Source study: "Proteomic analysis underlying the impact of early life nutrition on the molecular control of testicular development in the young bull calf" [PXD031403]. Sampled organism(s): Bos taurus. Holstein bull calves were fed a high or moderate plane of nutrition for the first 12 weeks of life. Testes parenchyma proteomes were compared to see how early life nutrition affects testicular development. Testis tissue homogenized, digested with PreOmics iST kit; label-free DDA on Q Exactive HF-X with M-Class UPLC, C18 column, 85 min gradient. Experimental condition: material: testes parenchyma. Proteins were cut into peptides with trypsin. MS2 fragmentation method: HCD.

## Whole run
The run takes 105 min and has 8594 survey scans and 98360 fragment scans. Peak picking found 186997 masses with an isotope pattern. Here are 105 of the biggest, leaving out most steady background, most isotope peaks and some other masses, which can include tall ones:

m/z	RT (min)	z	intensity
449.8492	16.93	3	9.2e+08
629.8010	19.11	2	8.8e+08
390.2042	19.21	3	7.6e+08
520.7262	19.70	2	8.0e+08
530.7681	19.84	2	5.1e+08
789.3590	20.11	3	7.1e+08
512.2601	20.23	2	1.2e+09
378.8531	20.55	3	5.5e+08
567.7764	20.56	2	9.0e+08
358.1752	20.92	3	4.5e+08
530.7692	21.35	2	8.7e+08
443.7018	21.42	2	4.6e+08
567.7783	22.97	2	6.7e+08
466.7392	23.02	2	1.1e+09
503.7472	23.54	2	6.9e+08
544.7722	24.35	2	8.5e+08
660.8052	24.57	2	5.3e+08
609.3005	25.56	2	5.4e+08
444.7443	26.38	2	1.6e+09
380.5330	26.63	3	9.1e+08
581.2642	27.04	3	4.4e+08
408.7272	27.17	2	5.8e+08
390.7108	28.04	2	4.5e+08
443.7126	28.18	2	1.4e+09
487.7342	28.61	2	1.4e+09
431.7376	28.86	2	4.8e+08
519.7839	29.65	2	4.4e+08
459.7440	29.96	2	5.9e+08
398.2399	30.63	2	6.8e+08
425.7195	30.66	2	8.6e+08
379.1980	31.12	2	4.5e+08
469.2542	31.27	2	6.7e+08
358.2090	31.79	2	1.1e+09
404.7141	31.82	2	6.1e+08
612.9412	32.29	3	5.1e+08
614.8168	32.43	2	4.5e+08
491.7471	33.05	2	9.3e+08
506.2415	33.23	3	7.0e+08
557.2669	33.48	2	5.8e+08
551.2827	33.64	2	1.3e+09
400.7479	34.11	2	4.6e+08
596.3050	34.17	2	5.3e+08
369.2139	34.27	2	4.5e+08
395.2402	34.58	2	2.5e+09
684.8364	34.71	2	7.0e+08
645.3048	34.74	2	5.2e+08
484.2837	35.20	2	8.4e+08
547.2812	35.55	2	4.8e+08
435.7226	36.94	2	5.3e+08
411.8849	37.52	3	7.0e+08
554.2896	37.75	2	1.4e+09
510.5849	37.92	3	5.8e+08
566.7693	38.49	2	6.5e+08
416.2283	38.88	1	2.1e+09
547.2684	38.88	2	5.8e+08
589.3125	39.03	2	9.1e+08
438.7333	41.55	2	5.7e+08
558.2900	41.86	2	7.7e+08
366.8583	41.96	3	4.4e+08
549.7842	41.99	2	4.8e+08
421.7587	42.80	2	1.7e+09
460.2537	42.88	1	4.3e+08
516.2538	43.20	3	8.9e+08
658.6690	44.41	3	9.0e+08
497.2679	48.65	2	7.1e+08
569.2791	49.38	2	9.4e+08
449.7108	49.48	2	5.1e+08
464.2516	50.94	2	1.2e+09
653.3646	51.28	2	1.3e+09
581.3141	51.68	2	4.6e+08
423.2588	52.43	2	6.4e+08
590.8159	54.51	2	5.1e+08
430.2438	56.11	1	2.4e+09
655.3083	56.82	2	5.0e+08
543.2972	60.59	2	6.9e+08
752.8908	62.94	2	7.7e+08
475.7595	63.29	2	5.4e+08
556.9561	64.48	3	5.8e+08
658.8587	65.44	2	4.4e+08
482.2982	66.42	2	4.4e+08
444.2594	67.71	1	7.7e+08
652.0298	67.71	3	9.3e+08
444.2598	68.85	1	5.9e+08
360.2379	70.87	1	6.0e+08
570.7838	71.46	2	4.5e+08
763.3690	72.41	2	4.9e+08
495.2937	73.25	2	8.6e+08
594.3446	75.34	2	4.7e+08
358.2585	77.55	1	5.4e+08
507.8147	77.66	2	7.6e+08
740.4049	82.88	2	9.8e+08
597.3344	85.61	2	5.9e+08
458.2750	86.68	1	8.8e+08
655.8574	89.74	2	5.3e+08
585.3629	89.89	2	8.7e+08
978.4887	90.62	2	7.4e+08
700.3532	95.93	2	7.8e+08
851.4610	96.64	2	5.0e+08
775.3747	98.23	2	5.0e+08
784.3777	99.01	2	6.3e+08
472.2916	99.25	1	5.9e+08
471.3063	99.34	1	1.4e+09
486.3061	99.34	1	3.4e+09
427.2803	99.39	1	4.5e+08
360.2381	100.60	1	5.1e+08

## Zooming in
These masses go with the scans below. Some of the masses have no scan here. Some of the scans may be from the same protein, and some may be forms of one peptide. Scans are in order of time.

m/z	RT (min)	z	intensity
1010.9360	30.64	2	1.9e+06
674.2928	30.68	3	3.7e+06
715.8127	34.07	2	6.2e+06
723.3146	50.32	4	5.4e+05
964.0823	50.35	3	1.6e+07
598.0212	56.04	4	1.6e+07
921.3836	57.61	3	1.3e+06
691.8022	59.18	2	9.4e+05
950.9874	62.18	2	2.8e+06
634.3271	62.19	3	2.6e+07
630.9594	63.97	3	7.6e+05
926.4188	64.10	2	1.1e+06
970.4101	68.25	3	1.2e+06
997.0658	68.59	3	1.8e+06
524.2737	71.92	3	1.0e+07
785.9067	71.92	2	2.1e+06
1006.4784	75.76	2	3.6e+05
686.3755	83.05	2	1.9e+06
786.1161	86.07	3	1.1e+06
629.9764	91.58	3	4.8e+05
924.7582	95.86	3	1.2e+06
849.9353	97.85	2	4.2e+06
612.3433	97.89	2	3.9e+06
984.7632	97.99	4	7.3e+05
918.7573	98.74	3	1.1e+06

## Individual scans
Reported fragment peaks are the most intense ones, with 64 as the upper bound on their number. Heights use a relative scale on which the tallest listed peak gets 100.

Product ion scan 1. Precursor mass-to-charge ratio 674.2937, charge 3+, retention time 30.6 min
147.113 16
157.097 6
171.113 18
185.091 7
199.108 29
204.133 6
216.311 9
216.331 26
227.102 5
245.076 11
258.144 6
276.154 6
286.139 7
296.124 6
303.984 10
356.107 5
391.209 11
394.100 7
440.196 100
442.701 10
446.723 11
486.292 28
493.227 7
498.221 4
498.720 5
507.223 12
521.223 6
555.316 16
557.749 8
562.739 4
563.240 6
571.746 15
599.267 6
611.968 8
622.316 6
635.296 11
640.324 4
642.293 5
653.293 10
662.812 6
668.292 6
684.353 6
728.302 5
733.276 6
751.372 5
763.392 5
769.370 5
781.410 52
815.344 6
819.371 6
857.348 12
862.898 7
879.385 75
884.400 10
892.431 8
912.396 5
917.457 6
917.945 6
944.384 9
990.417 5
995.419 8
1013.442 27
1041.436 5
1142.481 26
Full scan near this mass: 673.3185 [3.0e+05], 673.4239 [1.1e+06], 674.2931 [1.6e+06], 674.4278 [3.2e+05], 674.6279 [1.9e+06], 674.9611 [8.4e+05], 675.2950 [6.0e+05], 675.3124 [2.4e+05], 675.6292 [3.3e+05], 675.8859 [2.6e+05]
Call: TPSPKEEDEEPES[+79.9663]PLEK [99%]
Peaks accounted for: 147.113 [y1]; 157.097 [int. PS-CO]; 171.113 [a2]; 185.091 [int. PS]; 199.108 [b2]; 227.102 [int. EP]; 245.076 [int. ED]; 258.144 [a3]; 276.154 [y2]; 286.139 [b3]; 391.209 [y7-H3PO4++]; 394.100 [int. PES[+79.9663]]; 440.196 [y7++]; 442.701 [b8++]; 486.292 [y4]; 498.221 [b9-H2O++]; 498.720 [b9-H2O++ isotope]; 507.223 [b9++]; 555.316 [y5-H3PO4]; 562.739 [b10-H2O++]; 563.240 [b10-H2O++ isotope]; 571.746 [b10++]; 599.267 [int. PKEED]; 622.316 [b6-H2O]; 640.324 [b6]; 653.293 [y5]; 668.292 [p-H2O+++]; 684.353 [y6-H3PO4]; 733.276 [int. PES[+79.9663]PLE]; 769.370 [b7]; 781.410 [y7-H3PO4]; 862.898 [y15-H3PO4++]; 879.385 [y7]; 884.400 [b8]; 990.417 [y8-H2O]; 1013.442 [b9]; 1142.481 [b10]

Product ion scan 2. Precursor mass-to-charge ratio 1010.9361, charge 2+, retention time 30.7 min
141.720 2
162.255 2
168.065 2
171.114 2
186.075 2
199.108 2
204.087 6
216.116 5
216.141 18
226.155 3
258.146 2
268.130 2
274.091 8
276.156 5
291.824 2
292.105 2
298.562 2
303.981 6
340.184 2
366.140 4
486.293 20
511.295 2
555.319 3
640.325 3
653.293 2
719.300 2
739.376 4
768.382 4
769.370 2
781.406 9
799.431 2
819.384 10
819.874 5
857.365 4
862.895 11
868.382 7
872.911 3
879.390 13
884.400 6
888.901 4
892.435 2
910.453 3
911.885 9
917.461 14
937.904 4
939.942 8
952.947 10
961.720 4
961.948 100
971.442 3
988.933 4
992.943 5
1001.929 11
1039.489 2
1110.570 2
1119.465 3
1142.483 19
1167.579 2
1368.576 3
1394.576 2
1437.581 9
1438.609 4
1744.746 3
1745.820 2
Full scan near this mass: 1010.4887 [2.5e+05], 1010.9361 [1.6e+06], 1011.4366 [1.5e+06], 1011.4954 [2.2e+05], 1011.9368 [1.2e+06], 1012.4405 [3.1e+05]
Same neutral mass as scan 1, at another charge and at about the same time. The peaks in common include that scan's b6, b7, b8, b10, y2, y4, y5 and y7.
Call: TPSPKEEDEEPES[+79.9663]PLEK [99%]
Peaks accounted for: 171.114 [a2]; 199.108 [b2]; 226.155 [int. PK]; 258.146 [a3]; 268.130 [b3-H2O]; 276.156 [y2]; 340.184 [int. PLE]; 486.293 [y4]; 511.295 [b5]; 555.319 [y5-H3PO4]; 640.325 [b6]; 653.293 [y5]; 719.300 [b13-H3PO4++]; 769.370 [b7]; 781.406 [y7-H3PO4]; 819.384 [y14-H3PO4++]; 862.895 [y15-H3PO4++]; 868.382 [y14++]; 879.390 [y7]; 884.400 [b8]; 888.901 [b16-H3PO4++]; 910.453 [y8-H3PO4]; 911.885 [y15++]; 961.948 [p-H3PO4++]; 1001.929 [p-H2O++]; 1039.489 [y9-H3PO4]; 1119.465 [y9-H2O]; 1142.483 [b10]; 1368.576 [b12]; 1437.581 [b13-H3PO4]

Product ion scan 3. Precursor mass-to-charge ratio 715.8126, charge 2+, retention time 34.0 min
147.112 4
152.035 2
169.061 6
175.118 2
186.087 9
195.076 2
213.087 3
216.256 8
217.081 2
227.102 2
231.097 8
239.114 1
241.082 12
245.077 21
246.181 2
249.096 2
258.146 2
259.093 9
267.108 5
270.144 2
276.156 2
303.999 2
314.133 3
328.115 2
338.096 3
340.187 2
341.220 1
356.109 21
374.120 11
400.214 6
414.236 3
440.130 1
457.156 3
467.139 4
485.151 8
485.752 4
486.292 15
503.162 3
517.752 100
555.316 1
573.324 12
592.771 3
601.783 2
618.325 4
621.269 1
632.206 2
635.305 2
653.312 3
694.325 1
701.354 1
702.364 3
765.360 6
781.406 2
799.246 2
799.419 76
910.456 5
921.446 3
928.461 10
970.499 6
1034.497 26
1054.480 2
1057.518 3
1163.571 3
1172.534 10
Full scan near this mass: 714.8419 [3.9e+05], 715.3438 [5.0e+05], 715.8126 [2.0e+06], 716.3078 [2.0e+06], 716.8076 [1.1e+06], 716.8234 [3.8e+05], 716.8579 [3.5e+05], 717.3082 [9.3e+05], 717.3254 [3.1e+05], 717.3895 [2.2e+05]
Compared with scan 1, this peptide measures about 590.25 Da lighter. Recurring here: that scan's y1, y2 and y4.
Call: EEDEEPESPLEK [99%]
Peaks accounted for: 147.112 [y1]; 217.081 [int. ES]; 227.102 [int. EP]; 231.097 [a2]; 241.082 [b2-H2O]; 245.077 [int. ED]; 258.146 [y2-H2O]; 259.093 [b2]; 276.156 [y2]; 314.133 [int. PES]; 340.187 [int. PLE]; 356.109 [b3-H2O]; 374.120 [b3]; 400.214 [y7++]; 485.151 [b4-H2O]; 486.292 [y4]; 503.162 [b4]; 555.316 [y5-H2O]; 573.324 [y5]; 632.206 [b5]; 653.312 [int. PESPLE]; 702.364 [y6]; 781.406 [y7-H2O]; 799.419 [y7]; 910.456 [y8-H2O]; 928.461 [y8]; 1172.534 [y10]

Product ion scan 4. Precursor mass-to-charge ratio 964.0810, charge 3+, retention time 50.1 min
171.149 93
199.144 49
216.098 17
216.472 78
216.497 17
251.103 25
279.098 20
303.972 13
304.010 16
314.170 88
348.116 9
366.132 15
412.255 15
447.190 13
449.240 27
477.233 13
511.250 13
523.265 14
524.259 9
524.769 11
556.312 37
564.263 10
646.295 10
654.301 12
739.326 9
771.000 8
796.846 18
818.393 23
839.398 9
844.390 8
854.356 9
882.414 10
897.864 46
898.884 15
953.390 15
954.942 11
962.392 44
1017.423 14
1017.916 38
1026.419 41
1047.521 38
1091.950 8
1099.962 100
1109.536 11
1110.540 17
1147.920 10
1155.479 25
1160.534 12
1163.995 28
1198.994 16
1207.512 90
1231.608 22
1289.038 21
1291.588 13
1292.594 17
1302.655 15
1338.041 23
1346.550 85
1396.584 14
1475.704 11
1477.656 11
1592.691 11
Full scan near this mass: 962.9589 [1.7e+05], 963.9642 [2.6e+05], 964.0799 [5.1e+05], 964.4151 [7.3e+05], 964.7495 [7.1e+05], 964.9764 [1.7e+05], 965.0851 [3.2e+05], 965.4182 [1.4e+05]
Call: VVDYSQFQESDDADEDYGRDSGPPAK [99%]
Peaks accounted for: 171.149 [a2]; 199.144 [b2]; 216.098 [int. SQ]; 251.103 [int. YS]; 279.098 [int. DY]; 314.170 [b3]; 348.116 [int. DYS-H2O]; 366.132 [int. DYS]; 412.255 [y4]; 449.240 [a4]; 477.233 [b4]; 524.259 [y10++]; 556.312 [y6]; 564.263 [b5]; 646.295 [y12++]; 654.301 [y7-NH3]; 739.326 [y14++]; 796.846 [y15++]; 839.398 [b7]; 854.356 [y16++]; 897.864 [y17++]; 953.390 [y18-H2O++]; 962.392 [y18++]; 1017.423 [y19-H2O++]; 1017.916 [y19-NH3++]; 1026.419 [y19++]; 1047.521 [y10]; 1099.962 [y20++]; 1155.479 [y21-NH3++]; 1163.995 [y21++]; 1198.994 [y22-NH3++]; 1207.512 [y22++]; 1289.038 [y23++]; 1291.588 [y12]; 1292.594 [y12 isotope]; 1338.041 [y24-NH3++]; 1346.550 [y24++]; 1477.656 [y14]; 1592.691 [y15]

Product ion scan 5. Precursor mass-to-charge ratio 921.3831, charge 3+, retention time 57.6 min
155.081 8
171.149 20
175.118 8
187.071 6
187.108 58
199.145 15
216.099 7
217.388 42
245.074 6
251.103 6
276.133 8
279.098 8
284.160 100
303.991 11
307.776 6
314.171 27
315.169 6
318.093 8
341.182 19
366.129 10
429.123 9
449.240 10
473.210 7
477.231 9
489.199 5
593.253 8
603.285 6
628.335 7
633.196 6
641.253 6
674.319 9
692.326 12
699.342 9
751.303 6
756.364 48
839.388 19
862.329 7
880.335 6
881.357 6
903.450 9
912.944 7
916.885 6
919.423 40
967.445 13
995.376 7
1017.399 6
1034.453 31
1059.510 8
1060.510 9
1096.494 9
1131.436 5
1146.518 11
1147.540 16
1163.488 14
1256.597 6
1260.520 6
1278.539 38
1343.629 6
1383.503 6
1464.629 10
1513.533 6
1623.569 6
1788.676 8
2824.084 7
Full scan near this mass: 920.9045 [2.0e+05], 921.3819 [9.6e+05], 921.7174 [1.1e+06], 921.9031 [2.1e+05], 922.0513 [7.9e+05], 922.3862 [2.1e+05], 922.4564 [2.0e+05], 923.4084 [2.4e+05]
Compared with scan 4, this peptide measures about 128.09 Da lighter. Shared peaks include that scan's b2, b3, b4 and b7. Moved by the same mass: scan 4's y4 to 284.160 (y3 here), y10 to 919.423 (y9 here), y12 to 1163.488 (y11 here).
Call: VVDYSQFQESDDADEDYGRDSGPPA [99%]
Peaks accounted for: 155.081 [int. GP]; 171.149 [a2]; 187.071 [int. DA]; 187.108 [y2]; 199.145 [b2]; 216.099 [int. SQ]; 245.074 [int. DE]; 251.103 [int. YS]; 276.133 [int. QF]; 279.098 [int. DY]; 284.160 [y3]; 314.171 [b3]; 318.093 [int. SDD]; 341.182 [y4]; 366.129 [int. DYS]; 449.240 [a4]; 477.231 [b4]; 674.319 [b6-H2O]; 692.326 [b6]; 699.342 [y7]; 756.364 [y8]; 839.388 [b7]; 919.423 [y9]; 967.445 [b8]; 1034.453 [y10]; 1096.494 [b9]; 1163.488 [y11]; 1260.520 [y12-H2O]

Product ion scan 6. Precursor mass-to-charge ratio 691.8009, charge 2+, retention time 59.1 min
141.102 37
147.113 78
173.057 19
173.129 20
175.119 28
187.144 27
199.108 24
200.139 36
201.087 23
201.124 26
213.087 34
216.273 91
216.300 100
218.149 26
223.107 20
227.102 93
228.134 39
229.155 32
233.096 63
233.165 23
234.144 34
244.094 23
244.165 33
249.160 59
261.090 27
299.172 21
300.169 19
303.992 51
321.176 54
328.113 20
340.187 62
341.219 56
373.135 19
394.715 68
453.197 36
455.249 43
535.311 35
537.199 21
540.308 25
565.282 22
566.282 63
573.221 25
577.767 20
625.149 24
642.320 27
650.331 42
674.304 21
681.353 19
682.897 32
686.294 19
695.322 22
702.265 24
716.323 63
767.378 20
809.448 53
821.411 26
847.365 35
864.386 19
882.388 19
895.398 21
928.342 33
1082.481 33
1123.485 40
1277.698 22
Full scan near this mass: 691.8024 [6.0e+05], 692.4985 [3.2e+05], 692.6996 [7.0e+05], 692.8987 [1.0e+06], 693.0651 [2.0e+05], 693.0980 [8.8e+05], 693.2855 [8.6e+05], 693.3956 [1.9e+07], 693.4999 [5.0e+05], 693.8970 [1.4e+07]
Call: GDEAEAEPEPELP [90%]
Peaks accounted for: 173.057 [b2]; 229.155 [y2]; 340.187 [y3-H2O]; 373.135 [b4]; 455.249 [y4]; 566.282 [y5-H2O]; 573.221 [b6]; 681.353 [y6]; 702.265 [b7]; 928.342 [b9]

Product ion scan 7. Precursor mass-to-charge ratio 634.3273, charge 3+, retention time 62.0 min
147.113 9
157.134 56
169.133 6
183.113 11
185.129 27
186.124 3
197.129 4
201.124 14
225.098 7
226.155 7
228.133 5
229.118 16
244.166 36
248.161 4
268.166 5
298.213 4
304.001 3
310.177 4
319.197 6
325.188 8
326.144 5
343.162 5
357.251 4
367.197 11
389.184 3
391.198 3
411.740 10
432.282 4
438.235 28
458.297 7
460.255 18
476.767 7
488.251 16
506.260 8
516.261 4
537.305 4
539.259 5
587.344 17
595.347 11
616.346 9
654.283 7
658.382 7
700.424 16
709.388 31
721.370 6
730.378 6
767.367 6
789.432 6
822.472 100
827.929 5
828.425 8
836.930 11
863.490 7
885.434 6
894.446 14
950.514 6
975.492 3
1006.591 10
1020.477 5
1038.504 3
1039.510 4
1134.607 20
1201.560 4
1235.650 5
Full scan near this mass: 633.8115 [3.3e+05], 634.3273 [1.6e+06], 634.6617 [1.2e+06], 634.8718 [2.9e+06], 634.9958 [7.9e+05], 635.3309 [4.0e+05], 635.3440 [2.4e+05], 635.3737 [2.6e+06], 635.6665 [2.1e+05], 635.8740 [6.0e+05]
Call: LDNVSHTPSSYIETLPK [99%]
Peaks accounted for: 147.113 [y1]; 201.124 [a2]; 226.155 [y2-H2O]; 229.118 [b2]; 244.166 [y2]; 326.144 [int. SHT]; 343.162 [b3]; 357.251 [y3]; 458.297 [y4]; 587.344 [y5]; 700.424 [y6]; 721.370 [y13-H2O++]; 730.378 [y13++]; 767.367 [b7]; 827.929 [y15-H2O++]; 828.425 [y15-NH3++]; 836.930 [y15++]; 863.490 [y7]; 885.434 [y16-H2O++]; 894.446 [y16++]; 950.514 [y8]; 1020.477 [b10-H2O]; 1134.607 [y10]; 1201.560 [b11]; 1235.650 [y11]

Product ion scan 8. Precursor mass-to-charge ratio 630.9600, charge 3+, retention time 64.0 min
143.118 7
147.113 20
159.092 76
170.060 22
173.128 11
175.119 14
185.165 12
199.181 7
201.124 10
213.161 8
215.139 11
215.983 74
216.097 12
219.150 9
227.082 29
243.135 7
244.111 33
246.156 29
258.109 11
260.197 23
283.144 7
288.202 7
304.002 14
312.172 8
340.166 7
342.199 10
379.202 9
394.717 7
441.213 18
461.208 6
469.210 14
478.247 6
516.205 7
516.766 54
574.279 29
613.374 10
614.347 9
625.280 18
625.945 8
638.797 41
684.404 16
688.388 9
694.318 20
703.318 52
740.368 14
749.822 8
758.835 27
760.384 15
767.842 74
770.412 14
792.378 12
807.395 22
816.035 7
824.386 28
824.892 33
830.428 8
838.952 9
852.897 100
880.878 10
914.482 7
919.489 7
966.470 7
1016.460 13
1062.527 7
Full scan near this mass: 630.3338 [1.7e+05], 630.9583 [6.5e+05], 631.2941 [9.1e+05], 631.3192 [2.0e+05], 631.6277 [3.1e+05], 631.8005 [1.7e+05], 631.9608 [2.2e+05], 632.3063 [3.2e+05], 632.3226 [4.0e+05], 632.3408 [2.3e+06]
Call: WGLEEEDFQPREEAR [99%]
Peaks accounted for: 159.092 [Imm-W]; 175.119 [y1]; 215.139 [int. LE-CO]; 243.135 [int. LE]; 244.111 [b2]; 246.156 [y2]; 379.202 [y6++]; 516.766 [y8++]; 574.279 [y9++]; 625.280 [p-NH3+++]; 638.797 [y10++]; 694.318 [b11++]; 703.318 [y11++]; 740.368 [y6-NH3]; 758.835 [b12++]; 767.842 [y12++]; 824.386 [y13++]; 824.892 [y13++ isotope]; 852.897 [y14++]

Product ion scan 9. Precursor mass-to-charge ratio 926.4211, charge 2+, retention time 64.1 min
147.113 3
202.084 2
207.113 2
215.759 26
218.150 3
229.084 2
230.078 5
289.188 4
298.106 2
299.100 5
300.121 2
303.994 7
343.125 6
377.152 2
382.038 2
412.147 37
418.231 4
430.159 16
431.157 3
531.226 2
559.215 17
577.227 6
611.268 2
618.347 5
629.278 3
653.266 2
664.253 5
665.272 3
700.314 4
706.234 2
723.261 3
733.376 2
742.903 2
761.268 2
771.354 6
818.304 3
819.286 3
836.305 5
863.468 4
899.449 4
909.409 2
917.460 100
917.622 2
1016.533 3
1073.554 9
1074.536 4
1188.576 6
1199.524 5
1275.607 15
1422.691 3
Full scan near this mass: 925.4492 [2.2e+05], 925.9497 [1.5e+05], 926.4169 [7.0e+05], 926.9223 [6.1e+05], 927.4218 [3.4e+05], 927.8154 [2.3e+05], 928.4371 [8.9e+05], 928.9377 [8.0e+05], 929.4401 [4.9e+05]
Call: [+42.0106]-ADNSFSDGVPSDSLEAAK [90%]
Peaks accounted for: 147.113 [y1]; 202.084 [int. NS]; 218.150 [y2]; 229.084 [b2]; 230.078 [int. DN]; 289.188 [y3]; 300.121 [int. PSD]; 343.125 [b3]; 412.147 [b4-H2O]; 418.231 [y4]; 430.159 [b4]; 559.215 [b5-H2O]; 577.227 [b5]; 618.347 [y6]; 629.278 [int. PSDSLE]; 664.253 [b6]; 733.376 [y7]; 761.268 [b7-H2O]; 818.304 [b8-H2O]; 819.286 [b8-NH3]; 836.305 [b8]; 899.449 [y9-H2O]; 917.460 [y9]; 1016.533 [y10]; 1073.554 [y11]; 1188.576 [y12]; 1275.607 [y13]; 1422.691 [y14]

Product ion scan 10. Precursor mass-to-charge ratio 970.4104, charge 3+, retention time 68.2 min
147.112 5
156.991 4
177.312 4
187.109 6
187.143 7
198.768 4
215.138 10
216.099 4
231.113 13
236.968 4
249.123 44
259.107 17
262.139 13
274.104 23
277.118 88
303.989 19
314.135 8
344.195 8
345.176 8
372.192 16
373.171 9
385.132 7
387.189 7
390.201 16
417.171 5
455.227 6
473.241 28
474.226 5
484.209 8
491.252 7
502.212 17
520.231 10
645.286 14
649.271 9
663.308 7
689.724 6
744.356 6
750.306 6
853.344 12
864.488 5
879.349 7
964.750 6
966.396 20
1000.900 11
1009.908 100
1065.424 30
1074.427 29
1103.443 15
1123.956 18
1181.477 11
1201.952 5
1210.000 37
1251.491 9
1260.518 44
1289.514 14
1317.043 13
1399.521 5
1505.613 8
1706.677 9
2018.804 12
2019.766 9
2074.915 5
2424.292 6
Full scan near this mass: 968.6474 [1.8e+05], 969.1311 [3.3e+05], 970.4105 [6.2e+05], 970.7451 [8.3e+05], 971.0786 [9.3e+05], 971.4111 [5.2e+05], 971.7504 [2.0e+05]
Call: EFITGDVEPTDAESEWHSETEEEDK [99%]
Peaks accounted for: 147.112 [y1]; 187.143 [int. IT-CO]; 215.138 [int. IT]; 249.123 [a2]; 259.107 [b2-H2O]; 262.139 [y2]; 274.104 [int. TGD]; 277.118 [b2]; 314.135 [int. PTD]; 372.192 [b3-H2O]; 373.171 [y3-H2O]; 387.189 [int. ITGD]; 390.201 [b3]; 473.241 [b4-H2O]; 491.252 [b4]; 502.212 [y4-H2O]; 520.231 [y4]; 645.286 [b6-H2O]; 649.271 [y5]; 663.308 [b6]; 744.356 [b7-H2O]; 750.306 [y6]; 853.344 [y14++]; 879.349 [y7]; 964.750 [p-NH3+++]; 966.396 [y8]; 1000.900 [y17-H2O++]; 1009.908 [y17++]; 1065.424 [y18-H2O++]; 1074.427 [y18++]; 1103.443 [y9]; 1123.956 [y19++]; 1181.477 [y20++]; 1210.000 [y21++]; 1251.491 [y22-H2O++]; 1260.518 [y22++]; 1289.514 [y10]; 1317.043 [y23++]; 1505.613 [y12]; 2018.804 [y17]

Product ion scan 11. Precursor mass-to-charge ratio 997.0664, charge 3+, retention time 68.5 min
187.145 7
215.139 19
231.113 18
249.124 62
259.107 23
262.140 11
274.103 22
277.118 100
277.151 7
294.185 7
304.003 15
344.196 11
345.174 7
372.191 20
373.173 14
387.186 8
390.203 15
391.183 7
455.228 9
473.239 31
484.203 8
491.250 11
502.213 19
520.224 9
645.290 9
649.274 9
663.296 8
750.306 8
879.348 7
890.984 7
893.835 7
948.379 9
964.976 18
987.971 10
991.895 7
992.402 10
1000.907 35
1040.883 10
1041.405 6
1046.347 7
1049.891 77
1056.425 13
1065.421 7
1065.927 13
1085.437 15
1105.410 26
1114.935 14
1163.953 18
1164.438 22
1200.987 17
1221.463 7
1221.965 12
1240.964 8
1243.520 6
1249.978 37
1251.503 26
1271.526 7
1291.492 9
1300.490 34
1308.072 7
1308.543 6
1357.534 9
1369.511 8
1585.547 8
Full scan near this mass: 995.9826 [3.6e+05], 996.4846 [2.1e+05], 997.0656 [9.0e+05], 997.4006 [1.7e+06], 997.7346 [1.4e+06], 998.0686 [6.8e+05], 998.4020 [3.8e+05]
Relative to scan 10, this peptide measures about 79.97 Da heavier. The peaks in common include that scan's b3, b4, b6, y2, y4, y5, y6 and y7. Shifted by that mass, divided by the ion's charge: that scan's y8 to 1046.347, y10 to 1369.511, y12 to 1585.547, y17++ to 1049.891, y19++ to 1163.953.
Call: EFITGDVEPTDAESEWHS[+79.9663]ETEEEDK [99%]
Peaks accounted for: 187.145 [int. IT-CO]; 215.139 [int. IT]; 249.124 [a2]; 259.107 [b2-H2O]; 262.140 [y2]; 274.103 [int. TGD]; 277.118 [b2]; 372.191 [b3-H2O]; 373.173 [y3-H2O]; 387.186 [int. ITGD]; 390.203 [b3]; 391.183 [y3]; 473.239 [b4-H2O]; 491.250 [b4]; 502.213 [y4-H2O]; 520.224 [y4]; 645.290 [b6-H2O]; 649.274 [y5]; 663.296 [b6]; 750.306 [y6]; 879.348 [y7]; 948.379 [y8-H3PO4]; 1000.907 [y17-H3PO4++]; 1040.883 [y17-H2O++]; 1046.347 [y8]; 1049.891 [y17++]; 1065.421 [y18-H3PO4++]; 1065.927 [y18-H3PO4++ isotope]; 1085.437 [y9-H3PO4]; 1105.410 [y18-H2O++]; 1163.953 [y19++]; 1200.987 [y21-H3PO4++]; 1221.463 [y20++]; 1221.965 [y20++ isotope]; 1240.964 [y21-H2O++]; 1249.978 [y21++]; 1251.503 [y22-H3PO4++]; 1271.526 [y10-H3PO4]; 1291.492 [y22-H2O++]; 1300.490 [y22++]; 1308.072 [y23-H3PO4++]; 1369.511 [y10]; 1585.547 [y12]

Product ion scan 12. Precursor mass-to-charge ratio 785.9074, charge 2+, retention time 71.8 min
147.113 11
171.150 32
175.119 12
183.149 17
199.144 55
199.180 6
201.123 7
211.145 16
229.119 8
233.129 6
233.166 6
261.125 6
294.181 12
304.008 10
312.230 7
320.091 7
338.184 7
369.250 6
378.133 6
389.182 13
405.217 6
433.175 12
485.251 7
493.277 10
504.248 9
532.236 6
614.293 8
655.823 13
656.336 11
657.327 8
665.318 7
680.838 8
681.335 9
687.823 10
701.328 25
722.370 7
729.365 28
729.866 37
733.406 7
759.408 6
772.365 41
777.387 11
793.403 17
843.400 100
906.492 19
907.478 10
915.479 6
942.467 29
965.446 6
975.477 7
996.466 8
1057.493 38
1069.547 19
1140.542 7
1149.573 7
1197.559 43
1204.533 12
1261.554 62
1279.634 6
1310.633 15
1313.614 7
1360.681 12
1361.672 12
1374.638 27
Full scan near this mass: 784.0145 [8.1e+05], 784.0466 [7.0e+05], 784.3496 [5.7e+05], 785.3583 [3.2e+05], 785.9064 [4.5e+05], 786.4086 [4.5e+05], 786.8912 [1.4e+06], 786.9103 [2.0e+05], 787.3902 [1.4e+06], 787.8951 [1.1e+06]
Call: LPYQYLHYAQFK [99%]
Peaks accounted for: 147.113 [y1]; 183.149 [a2]; 211.145 [b2]; 294.181 [y2]; 389.182 [int. PYQ]; 405.217 [y3-NH3]; 493.277 [y4]; 656.336 [y5]; 680.838 [y10++]; 681.335 [y10++ isotope]; 729.365 [y11++]; 729.866 [y11++ isotope]; 777.387 [p-NH3++]; 793.403 [y6]; 906.492 [y7]; 915.479 [b7]; 1069.547 [y8]; 1149.573 [b9]; 1360.681 [y10]
Likely also present: VVIGM[+15.9949]DVAASEFYR (2+, m/z 786.89): 175.119 [y1]; 199.144 [b2]; 312.230 [b3]; 338.184 [y2]; 369.250 [b4]; 485.251 [y3]; 614.293 [y4]; 701.328 [y5]; 772.365 [y6]; 843.400 [y7]; 942.467 [y8]; 1057.493 [y9]; 1204.533 [y10]; 1261.554 [y11]; 1374.638 [y12]

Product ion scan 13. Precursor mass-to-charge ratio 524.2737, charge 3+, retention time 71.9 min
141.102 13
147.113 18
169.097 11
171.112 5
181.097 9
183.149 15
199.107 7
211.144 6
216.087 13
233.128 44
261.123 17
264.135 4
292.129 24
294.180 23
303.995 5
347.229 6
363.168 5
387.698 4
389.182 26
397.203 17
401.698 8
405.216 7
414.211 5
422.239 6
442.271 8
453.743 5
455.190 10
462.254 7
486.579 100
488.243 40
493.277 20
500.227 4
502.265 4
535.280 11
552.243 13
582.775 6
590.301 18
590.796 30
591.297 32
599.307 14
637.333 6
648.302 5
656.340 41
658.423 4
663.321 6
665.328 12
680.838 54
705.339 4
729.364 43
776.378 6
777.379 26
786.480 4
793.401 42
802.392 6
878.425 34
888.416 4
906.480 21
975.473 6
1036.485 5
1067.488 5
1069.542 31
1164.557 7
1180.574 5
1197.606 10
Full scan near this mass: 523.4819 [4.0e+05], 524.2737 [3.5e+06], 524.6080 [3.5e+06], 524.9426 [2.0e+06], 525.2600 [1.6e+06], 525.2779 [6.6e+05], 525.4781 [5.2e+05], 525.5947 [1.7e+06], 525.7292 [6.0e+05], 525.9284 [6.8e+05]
Same neutral mass as scan 12, in a different charge state and at about the same time. Recurring here: that scan's y2, y4, y5, y6, y7, y8, y10++ and y11++.
Call: LPYQYLHYAQFK [99%]
Peaks accounted for: 147.113 [y1]; 183.149 [a2]; 211.144 [b2]; 233.128 [int. PY-CO]; 261.123 [int. PY]; 264.135 [int. YQ-CO]; 292.129 [int. YQ]; 294.180 [y2]; 363.168 [int. YAQ]; 389.182 [int. PYQ]; 397.203 [y6++]; 405.216 [y3-NH3]; 414.211 [int. YLH]; 422.239 [y3]; 453.743 [y7++]; 455.190 [int. YQY]; 486.579 [y11+++]; 493.277 [y4]; 500.227 [int. HYAQ]; 502.265 [b4]; 535.280 [y8++]; 552.243 [int. PYQY]; 590.796 [y9-NH3++]; 591.297 [y9-NH3++ isotope]; 599.307 [y9++]; 637.333 [a5]; 648.302 [b5-NH3]; 656.340 [y5]; 665.328 [b5]; 680.838 [y10++]; 729.364 [y11++]; 776.378 [y6-NH3]; 793.401 [y6]; 802.392 [int. PYQYLH]; 906.480 [y7]; 1069.542 [y8]; 1180.574 [y9-NH3]; 1197.606 [y9]

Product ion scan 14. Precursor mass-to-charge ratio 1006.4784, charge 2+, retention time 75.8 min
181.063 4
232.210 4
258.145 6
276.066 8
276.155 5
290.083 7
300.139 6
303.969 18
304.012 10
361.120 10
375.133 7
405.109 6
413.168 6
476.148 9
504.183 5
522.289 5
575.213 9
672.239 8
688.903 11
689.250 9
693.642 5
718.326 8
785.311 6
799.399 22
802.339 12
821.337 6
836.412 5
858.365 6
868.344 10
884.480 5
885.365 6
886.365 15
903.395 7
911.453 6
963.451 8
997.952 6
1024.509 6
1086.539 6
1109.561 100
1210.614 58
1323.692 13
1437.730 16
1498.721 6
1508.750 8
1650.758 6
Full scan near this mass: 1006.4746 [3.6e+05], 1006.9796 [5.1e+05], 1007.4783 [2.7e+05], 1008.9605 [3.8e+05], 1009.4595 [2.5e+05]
Call: VDC[+57.0215]EANLTPNVGGYFVEK [99%]
Peaks accounted for: 258.145 [y2-H2O]; 276.066 [int. DC[+57.0215]]; 276.155 [y2]; 290.083 [int. C[+57.0215]E]; 361.120 [int. C[+57.0215]EA]; 375.133 [b3]; 405.109 [int. DC[+57.0215]E]; 476.148 [int. DC[+57.0215]EA]; 504.183 [b4]; 522.289 [y4]; 575.213 [b5]; 672.239 [b6-NH3]; 689.250 [b6]; 785.311 [b7-NH3]; 799.399 [y7]; 802.339 [b7]; 885.365 [b8-H2O]; 886.365 [b8-NH3]; 903.395 [b8]; 997.952 [p-NH3++]; 1109.561 [y10]; 1210.614 [y11]; 1323.692 [y12]; 1437.730 [y13]; 1508.750 [y14]

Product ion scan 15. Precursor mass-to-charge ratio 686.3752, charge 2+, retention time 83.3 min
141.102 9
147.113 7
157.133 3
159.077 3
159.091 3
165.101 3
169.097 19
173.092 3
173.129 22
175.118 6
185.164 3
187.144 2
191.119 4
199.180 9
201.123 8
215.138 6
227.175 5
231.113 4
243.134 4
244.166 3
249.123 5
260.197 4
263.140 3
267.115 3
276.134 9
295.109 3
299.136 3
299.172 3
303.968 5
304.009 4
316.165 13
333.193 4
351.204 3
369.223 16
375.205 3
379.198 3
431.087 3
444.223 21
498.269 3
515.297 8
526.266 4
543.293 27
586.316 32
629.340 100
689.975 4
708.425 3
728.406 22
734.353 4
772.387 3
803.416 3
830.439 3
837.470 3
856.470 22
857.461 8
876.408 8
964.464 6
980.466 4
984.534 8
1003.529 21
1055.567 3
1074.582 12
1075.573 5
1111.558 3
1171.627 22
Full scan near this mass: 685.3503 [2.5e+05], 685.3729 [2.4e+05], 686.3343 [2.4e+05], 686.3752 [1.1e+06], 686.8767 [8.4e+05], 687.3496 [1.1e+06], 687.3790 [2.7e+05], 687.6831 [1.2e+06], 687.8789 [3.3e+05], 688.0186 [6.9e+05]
Call: SLPAFQVPYPPR [99%]
Peaks accounted for: 141.102 [int. PA-CO]; 169.097 [int. PA]; 173.129 [a2]; 175.118 [y1]; 201.123 [b2]; 276.134 [int. FQ]; 316.165 [int. PAF]; 351.204 [b4-H2O]; 369.223 [y3]; 375.205 [int. FQV]; 444.223 [int. PAFQ]; 498.269 [b5-H2O]; 543.293 [int. PAFQV]; 586.316 [y10++]; 629.340 [y5]; 728.406 [y6]; 856.470 [y7]; 1003.529 [b9]; 1074.582 [y9]; 1171.627 [y10]

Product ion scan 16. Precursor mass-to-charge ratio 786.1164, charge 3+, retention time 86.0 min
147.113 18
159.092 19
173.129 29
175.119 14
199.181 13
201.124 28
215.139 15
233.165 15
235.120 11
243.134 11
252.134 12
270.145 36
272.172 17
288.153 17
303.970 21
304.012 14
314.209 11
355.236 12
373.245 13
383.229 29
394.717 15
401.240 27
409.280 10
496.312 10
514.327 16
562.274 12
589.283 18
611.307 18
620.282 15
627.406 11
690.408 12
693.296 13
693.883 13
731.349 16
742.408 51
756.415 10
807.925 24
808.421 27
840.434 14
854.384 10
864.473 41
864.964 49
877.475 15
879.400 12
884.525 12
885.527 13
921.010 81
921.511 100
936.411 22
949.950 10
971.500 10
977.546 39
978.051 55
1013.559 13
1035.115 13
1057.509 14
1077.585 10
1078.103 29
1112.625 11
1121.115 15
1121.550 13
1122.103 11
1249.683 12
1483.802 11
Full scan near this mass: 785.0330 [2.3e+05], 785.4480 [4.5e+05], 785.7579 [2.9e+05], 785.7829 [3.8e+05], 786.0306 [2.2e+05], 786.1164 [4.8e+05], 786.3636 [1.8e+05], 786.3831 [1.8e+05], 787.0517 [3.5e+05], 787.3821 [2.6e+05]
Call: unknown

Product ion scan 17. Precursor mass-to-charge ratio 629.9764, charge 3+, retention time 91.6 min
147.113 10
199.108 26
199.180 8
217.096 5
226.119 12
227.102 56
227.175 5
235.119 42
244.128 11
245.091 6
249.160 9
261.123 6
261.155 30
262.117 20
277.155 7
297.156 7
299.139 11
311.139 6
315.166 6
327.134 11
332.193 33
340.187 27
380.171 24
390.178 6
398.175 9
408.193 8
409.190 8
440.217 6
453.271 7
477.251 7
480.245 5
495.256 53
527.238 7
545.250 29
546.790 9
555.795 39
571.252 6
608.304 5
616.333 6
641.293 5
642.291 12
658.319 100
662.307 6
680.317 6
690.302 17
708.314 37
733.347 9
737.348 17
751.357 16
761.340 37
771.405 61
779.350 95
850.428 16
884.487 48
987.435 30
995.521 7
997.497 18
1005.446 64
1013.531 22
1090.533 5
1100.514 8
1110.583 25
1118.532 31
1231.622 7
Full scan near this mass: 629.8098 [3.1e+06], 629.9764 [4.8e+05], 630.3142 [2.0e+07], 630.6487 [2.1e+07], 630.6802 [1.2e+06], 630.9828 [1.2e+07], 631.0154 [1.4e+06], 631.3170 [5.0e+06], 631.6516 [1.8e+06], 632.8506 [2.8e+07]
Call: unassigned
Several fragments fit a peptide of similar m/z: HPYFYAPELLYYANK (3+, m/z 630.31): 147.113 [y1]; 235.119 [b2]; 261.155 [y2]; 332.193 [y3]; 495.256 [y4]; 545.250 [b4]; 658.319 [y5]; 708.314 [b5]; 771.405 [y6]; 779.350 [b6]; 884.487 [y7]; 1005.446 [b8]; 1013.531 [y8]; 1110.583 [y9]; 1118.532 [b9]; 1231.622 [b10]

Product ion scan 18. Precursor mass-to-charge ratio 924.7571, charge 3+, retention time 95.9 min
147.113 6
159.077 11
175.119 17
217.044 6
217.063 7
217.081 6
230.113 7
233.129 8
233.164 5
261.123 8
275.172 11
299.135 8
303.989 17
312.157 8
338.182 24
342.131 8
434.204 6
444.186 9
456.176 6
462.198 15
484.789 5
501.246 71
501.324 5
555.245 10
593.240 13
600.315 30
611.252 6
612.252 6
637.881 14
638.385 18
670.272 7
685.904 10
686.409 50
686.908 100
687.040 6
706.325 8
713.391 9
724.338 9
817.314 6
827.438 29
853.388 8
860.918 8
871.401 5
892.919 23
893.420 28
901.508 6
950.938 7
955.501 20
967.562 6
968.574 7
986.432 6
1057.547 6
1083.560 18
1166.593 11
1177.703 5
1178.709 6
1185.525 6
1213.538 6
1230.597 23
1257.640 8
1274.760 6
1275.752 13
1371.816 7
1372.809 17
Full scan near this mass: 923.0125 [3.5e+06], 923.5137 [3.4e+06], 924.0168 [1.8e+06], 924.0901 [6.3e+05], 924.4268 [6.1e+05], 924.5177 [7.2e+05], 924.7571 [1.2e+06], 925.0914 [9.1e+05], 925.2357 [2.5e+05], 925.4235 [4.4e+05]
Call: SAASYMLFDPEDNVM[+15.9949]QQNLVYYR isolated at M+2 [99%]
Peaks accounted for: 159.077 [b2]; 175.119 [y1]; 230.113 [b3]; 299.135 [b4-H2O]; 338.182 [y2]; 342.131 [int. DPE]; 456.176 [int. PEDN]; 462.198 [b5-H2O]; 501.246 [y3]; 555.245 [int. PEDNV]; 593.240 [b6-H2O]; 600.315 [y4]; 611.252 [b6]; 612.252 [b6 isotope]; 706.325 [b7-H2O]; 713.391 [y5]; 724.338 [b7]; 827.438 [y6]; 853.388 [b8-H2O]; 860.918 [y14-CH4SO++]; 871.401 [b8]; 892.919 [y14++]; 893.420 [y14++ isotope]; 955.501 [y7]; 986.432 [b9]; 1083.560 [y8]; 1166.593 [y9-CH4SO]; 1230.597 [y9]

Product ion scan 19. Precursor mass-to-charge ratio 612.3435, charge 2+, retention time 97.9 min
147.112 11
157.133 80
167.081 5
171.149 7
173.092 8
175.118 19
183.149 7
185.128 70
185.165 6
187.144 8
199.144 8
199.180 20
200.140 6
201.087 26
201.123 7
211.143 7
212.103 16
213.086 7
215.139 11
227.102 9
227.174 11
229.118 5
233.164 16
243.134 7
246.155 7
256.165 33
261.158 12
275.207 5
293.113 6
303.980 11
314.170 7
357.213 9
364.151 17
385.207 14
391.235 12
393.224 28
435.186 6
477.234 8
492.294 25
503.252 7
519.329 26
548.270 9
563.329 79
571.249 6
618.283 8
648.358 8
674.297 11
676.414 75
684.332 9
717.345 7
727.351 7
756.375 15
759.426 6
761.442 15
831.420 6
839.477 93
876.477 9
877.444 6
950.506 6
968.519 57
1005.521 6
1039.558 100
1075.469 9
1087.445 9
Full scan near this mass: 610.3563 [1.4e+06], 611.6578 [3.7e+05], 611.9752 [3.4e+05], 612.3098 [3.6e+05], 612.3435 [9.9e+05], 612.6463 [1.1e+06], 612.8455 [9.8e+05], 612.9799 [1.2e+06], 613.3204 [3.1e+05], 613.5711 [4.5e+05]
Call: ALAEYLAVFAR [99%]
Peaks accounted for: 157.133 [a2]; 173.092 [int. AE-CO]; 175.118 [y1]; 185.128 [b2]; 201.087 [int. AE]; 246.155 [y2]; 256.165 [b3]; 293.113 [int. EY]; 314.170 [int. LAE]; 357.213 [a4]; 364.151 [int. AEY]; 385.207 [b4]; 393.224 [y3]; 477.234 [int. LAEY]; 492.294 [y4]; 548.270 [b5]; 563.329 [y5]; 676.414 [y6]; 839.477 [y7]; 950.506 [y8-H2O]; 968.519 [y8]; 1039.558 [y9]

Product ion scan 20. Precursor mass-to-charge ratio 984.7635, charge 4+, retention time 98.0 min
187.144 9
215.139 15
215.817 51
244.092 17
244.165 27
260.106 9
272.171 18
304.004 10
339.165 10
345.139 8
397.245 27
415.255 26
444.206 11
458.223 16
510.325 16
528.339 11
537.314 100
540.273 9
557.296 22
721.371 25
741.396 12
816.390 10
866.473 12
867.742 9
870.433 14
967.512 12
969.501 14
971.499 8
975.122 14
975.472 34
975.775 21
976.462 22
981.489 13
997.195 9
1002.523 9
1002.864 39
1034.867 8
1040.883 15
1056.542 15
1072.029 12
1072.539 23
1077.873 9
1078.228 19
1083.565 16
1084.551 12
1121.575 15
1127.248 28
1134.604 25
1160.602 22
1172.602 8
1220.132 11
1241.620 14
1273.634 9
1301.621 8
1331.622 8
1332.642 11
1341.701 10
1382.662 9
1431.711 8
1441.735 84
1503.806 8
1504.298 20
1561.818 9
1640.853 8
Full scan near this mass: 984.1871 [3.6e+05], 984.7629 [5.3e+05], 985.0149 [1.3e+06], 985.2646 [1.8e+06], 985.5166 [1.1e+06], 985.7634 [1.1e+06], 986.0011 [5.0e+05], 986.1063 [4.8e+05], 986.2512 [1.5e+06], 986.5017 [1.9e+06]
Call: LTDQVMQNPQVLAALQERLDNVSHTPSSYIETLPK [90%]
Peaks accounted for: 187.144 [a2]; 215.139 [b2]; 244.165 [y2]; 345.139 [int. TDQ]; 444.206 [int. TDQV]; 458.223 [b4]; 557.296 [b5]; 721.371 [y13-H2O++]; 816.390 [b7]; 1002.864 [y27+++]; 1040.883 [y28+++]; 1083.565 [y29+++]; 1084.551 [y19-H2O++]; 1127.248 [y30+++]; 1134.604 [y10]; 1341.701 [y24++]; 1441.735 [y13-H2O]; 1503.806 [y27++]; 1504.298 [y27++ isotope]

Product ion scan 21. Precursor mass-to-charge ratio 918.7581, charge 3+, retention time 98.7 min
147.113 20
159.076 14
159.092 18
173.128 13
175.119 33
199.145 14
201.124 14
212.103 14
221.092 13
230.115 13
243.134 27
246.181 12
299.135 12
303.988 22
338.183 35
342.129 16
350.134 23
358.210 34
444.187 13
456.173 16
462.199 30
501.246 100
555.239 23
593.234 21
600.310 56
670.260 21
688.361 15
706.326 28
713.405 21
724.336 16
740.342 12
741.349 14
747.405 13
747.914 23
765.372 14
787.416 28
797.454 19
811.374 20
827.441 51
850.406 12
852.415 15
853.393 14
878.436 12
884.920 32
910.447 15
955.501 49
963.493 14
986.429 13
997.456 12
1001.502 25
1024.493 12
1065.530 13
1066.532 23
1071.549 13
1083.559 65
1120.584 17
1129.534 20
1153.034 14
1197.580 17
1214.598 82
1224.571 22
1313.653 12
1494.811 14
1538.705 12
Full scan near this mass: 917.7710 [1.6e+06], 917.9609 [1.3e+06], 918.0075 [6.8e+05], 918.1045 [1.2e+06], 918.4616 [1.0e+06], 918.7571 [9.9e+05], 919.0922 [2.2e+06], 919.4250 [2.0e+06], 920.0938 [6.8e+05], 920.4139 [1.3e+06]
Call: SAASYMLFDPEDNVMQQNLVYYR [99%]
Peaks accounted for: 159.076 [b2]; 175.119 [y1]; 212.103 [b3-H2O]; 230.115 [b3]; 299.135 [b4-H2O]; 338.183 [y2]; 342.129 [int. DPE]; 456.173 [int. PEDN]; 462.199 [b5-H2O]; 501.246 [y3]; 555.239 [int. PEDNV]; 593.234 [b6-H2O]; 600.310 [y4]; 706.326 [b7-H2O]; 713.405 [y5]; 724.336 [b7]; 827.441 [y6]; 853.393 [b8-H2O]; 884.920 [y14++]; 955.501 [y7]; 986.429 [b9]; 1066.532 [y8-NH3]; 1083.559 [y8]; 1197.580 [y9-NH3]; 1214.598 [y9]

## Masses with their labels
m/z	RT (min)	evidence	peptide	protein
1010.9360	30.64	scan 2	TPSPKEEDEEPES[+79.9663]PLEK	NUCKS1
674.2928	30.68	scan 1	TPSPKEEDEEPES[+79.9663]PLEK	NUCKS1
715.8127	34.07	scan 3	EEDEEPESPLEK	NUCKS1
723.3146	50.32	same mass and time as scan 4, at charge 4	VVDYSQFQESDDADEDYGRDSGPPAK	NUCKS1
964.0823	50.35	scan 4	VVDYSQFQESDDADEDYGRDSGPPAK	NUCKS1
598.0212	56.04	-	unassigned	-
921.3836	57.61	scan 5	VVDYSQFQESDDADEDYGRDSGPPA	NUCKS1
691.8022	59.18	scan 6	GDEAEAEPEPELP	P3H4
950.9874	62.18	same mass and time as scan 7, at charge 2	LDNVSHTPSSYIETLPK	NAP1L4
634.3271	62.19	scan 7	LDNVSHTPSSYIETLPK	NAP1L4
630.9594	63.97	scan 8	WGLEEEDFQPREEAR	P3H4
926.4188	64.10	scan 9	[+42.0106]-ADNSFSDGVPSDSLEAAK	NAP1L4
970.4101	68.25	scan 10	EFITGDVEPTDAESEWHSETEEEDK	NAP1L4
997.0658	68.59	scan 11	EFITGDVEPTDAESEWHS[+79.9663]ETEEEDK	NAP1L4
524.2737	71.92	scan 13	LPYQYLHYAQFK	P3H4
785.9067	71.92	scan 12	LPYQYLHYAQFK	P3H4
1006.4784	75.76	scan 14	VDC[+57.0215]EANLTPNVGGYFVEK	P3H4
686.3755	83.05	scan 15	SLPAFQVPYPPR	P3H4
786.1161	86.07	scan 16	unassigned	-
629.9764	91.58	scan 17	unassigned	-
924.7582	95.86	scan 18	SAASYMLFDPEDNVM[+15.9949]QQNLVYYR isolated at M+2	P3H4
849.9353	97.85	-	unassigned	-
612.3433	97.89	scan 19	ALAEYLAVFAR	P3H4
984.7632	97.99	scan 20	LTDQVMQNPQVLAALQERLDNVSHTPSSYIETLPK	NAP1L4
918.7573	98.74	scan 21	SAASYMLFDPEDNVMQQNLVYYR	P3H4

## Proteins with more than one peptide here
- Scans 1, 2, 3, 4 and 5: 4 peptides of Nuclear ubiquitous casein and cyclin-dependent kinase substrate 1 (NUCKS1, Q29S11). These scans cover residues 10-35 and 202-218 of its 243 residues.
- Scans 6, 8, 12, 13, 14, 15, 18, 19 and 21: 7 peptides of Endoplasmic reticulum protein SC65 (P3H4, F1MC10). These scans cover residues 127-138, 148-159, 235-245, 278-295, 320-342, 348-362 and 430-442 of its 442 residues.
- Scans 7, 9, 10, 11 and 20: 4 peptides of Nucleosome assembly protein 1-like 4 (NAP1L4, Q2TA40). These scans cover residues 2-19, 27-61 and 108-132 of its 386 residues.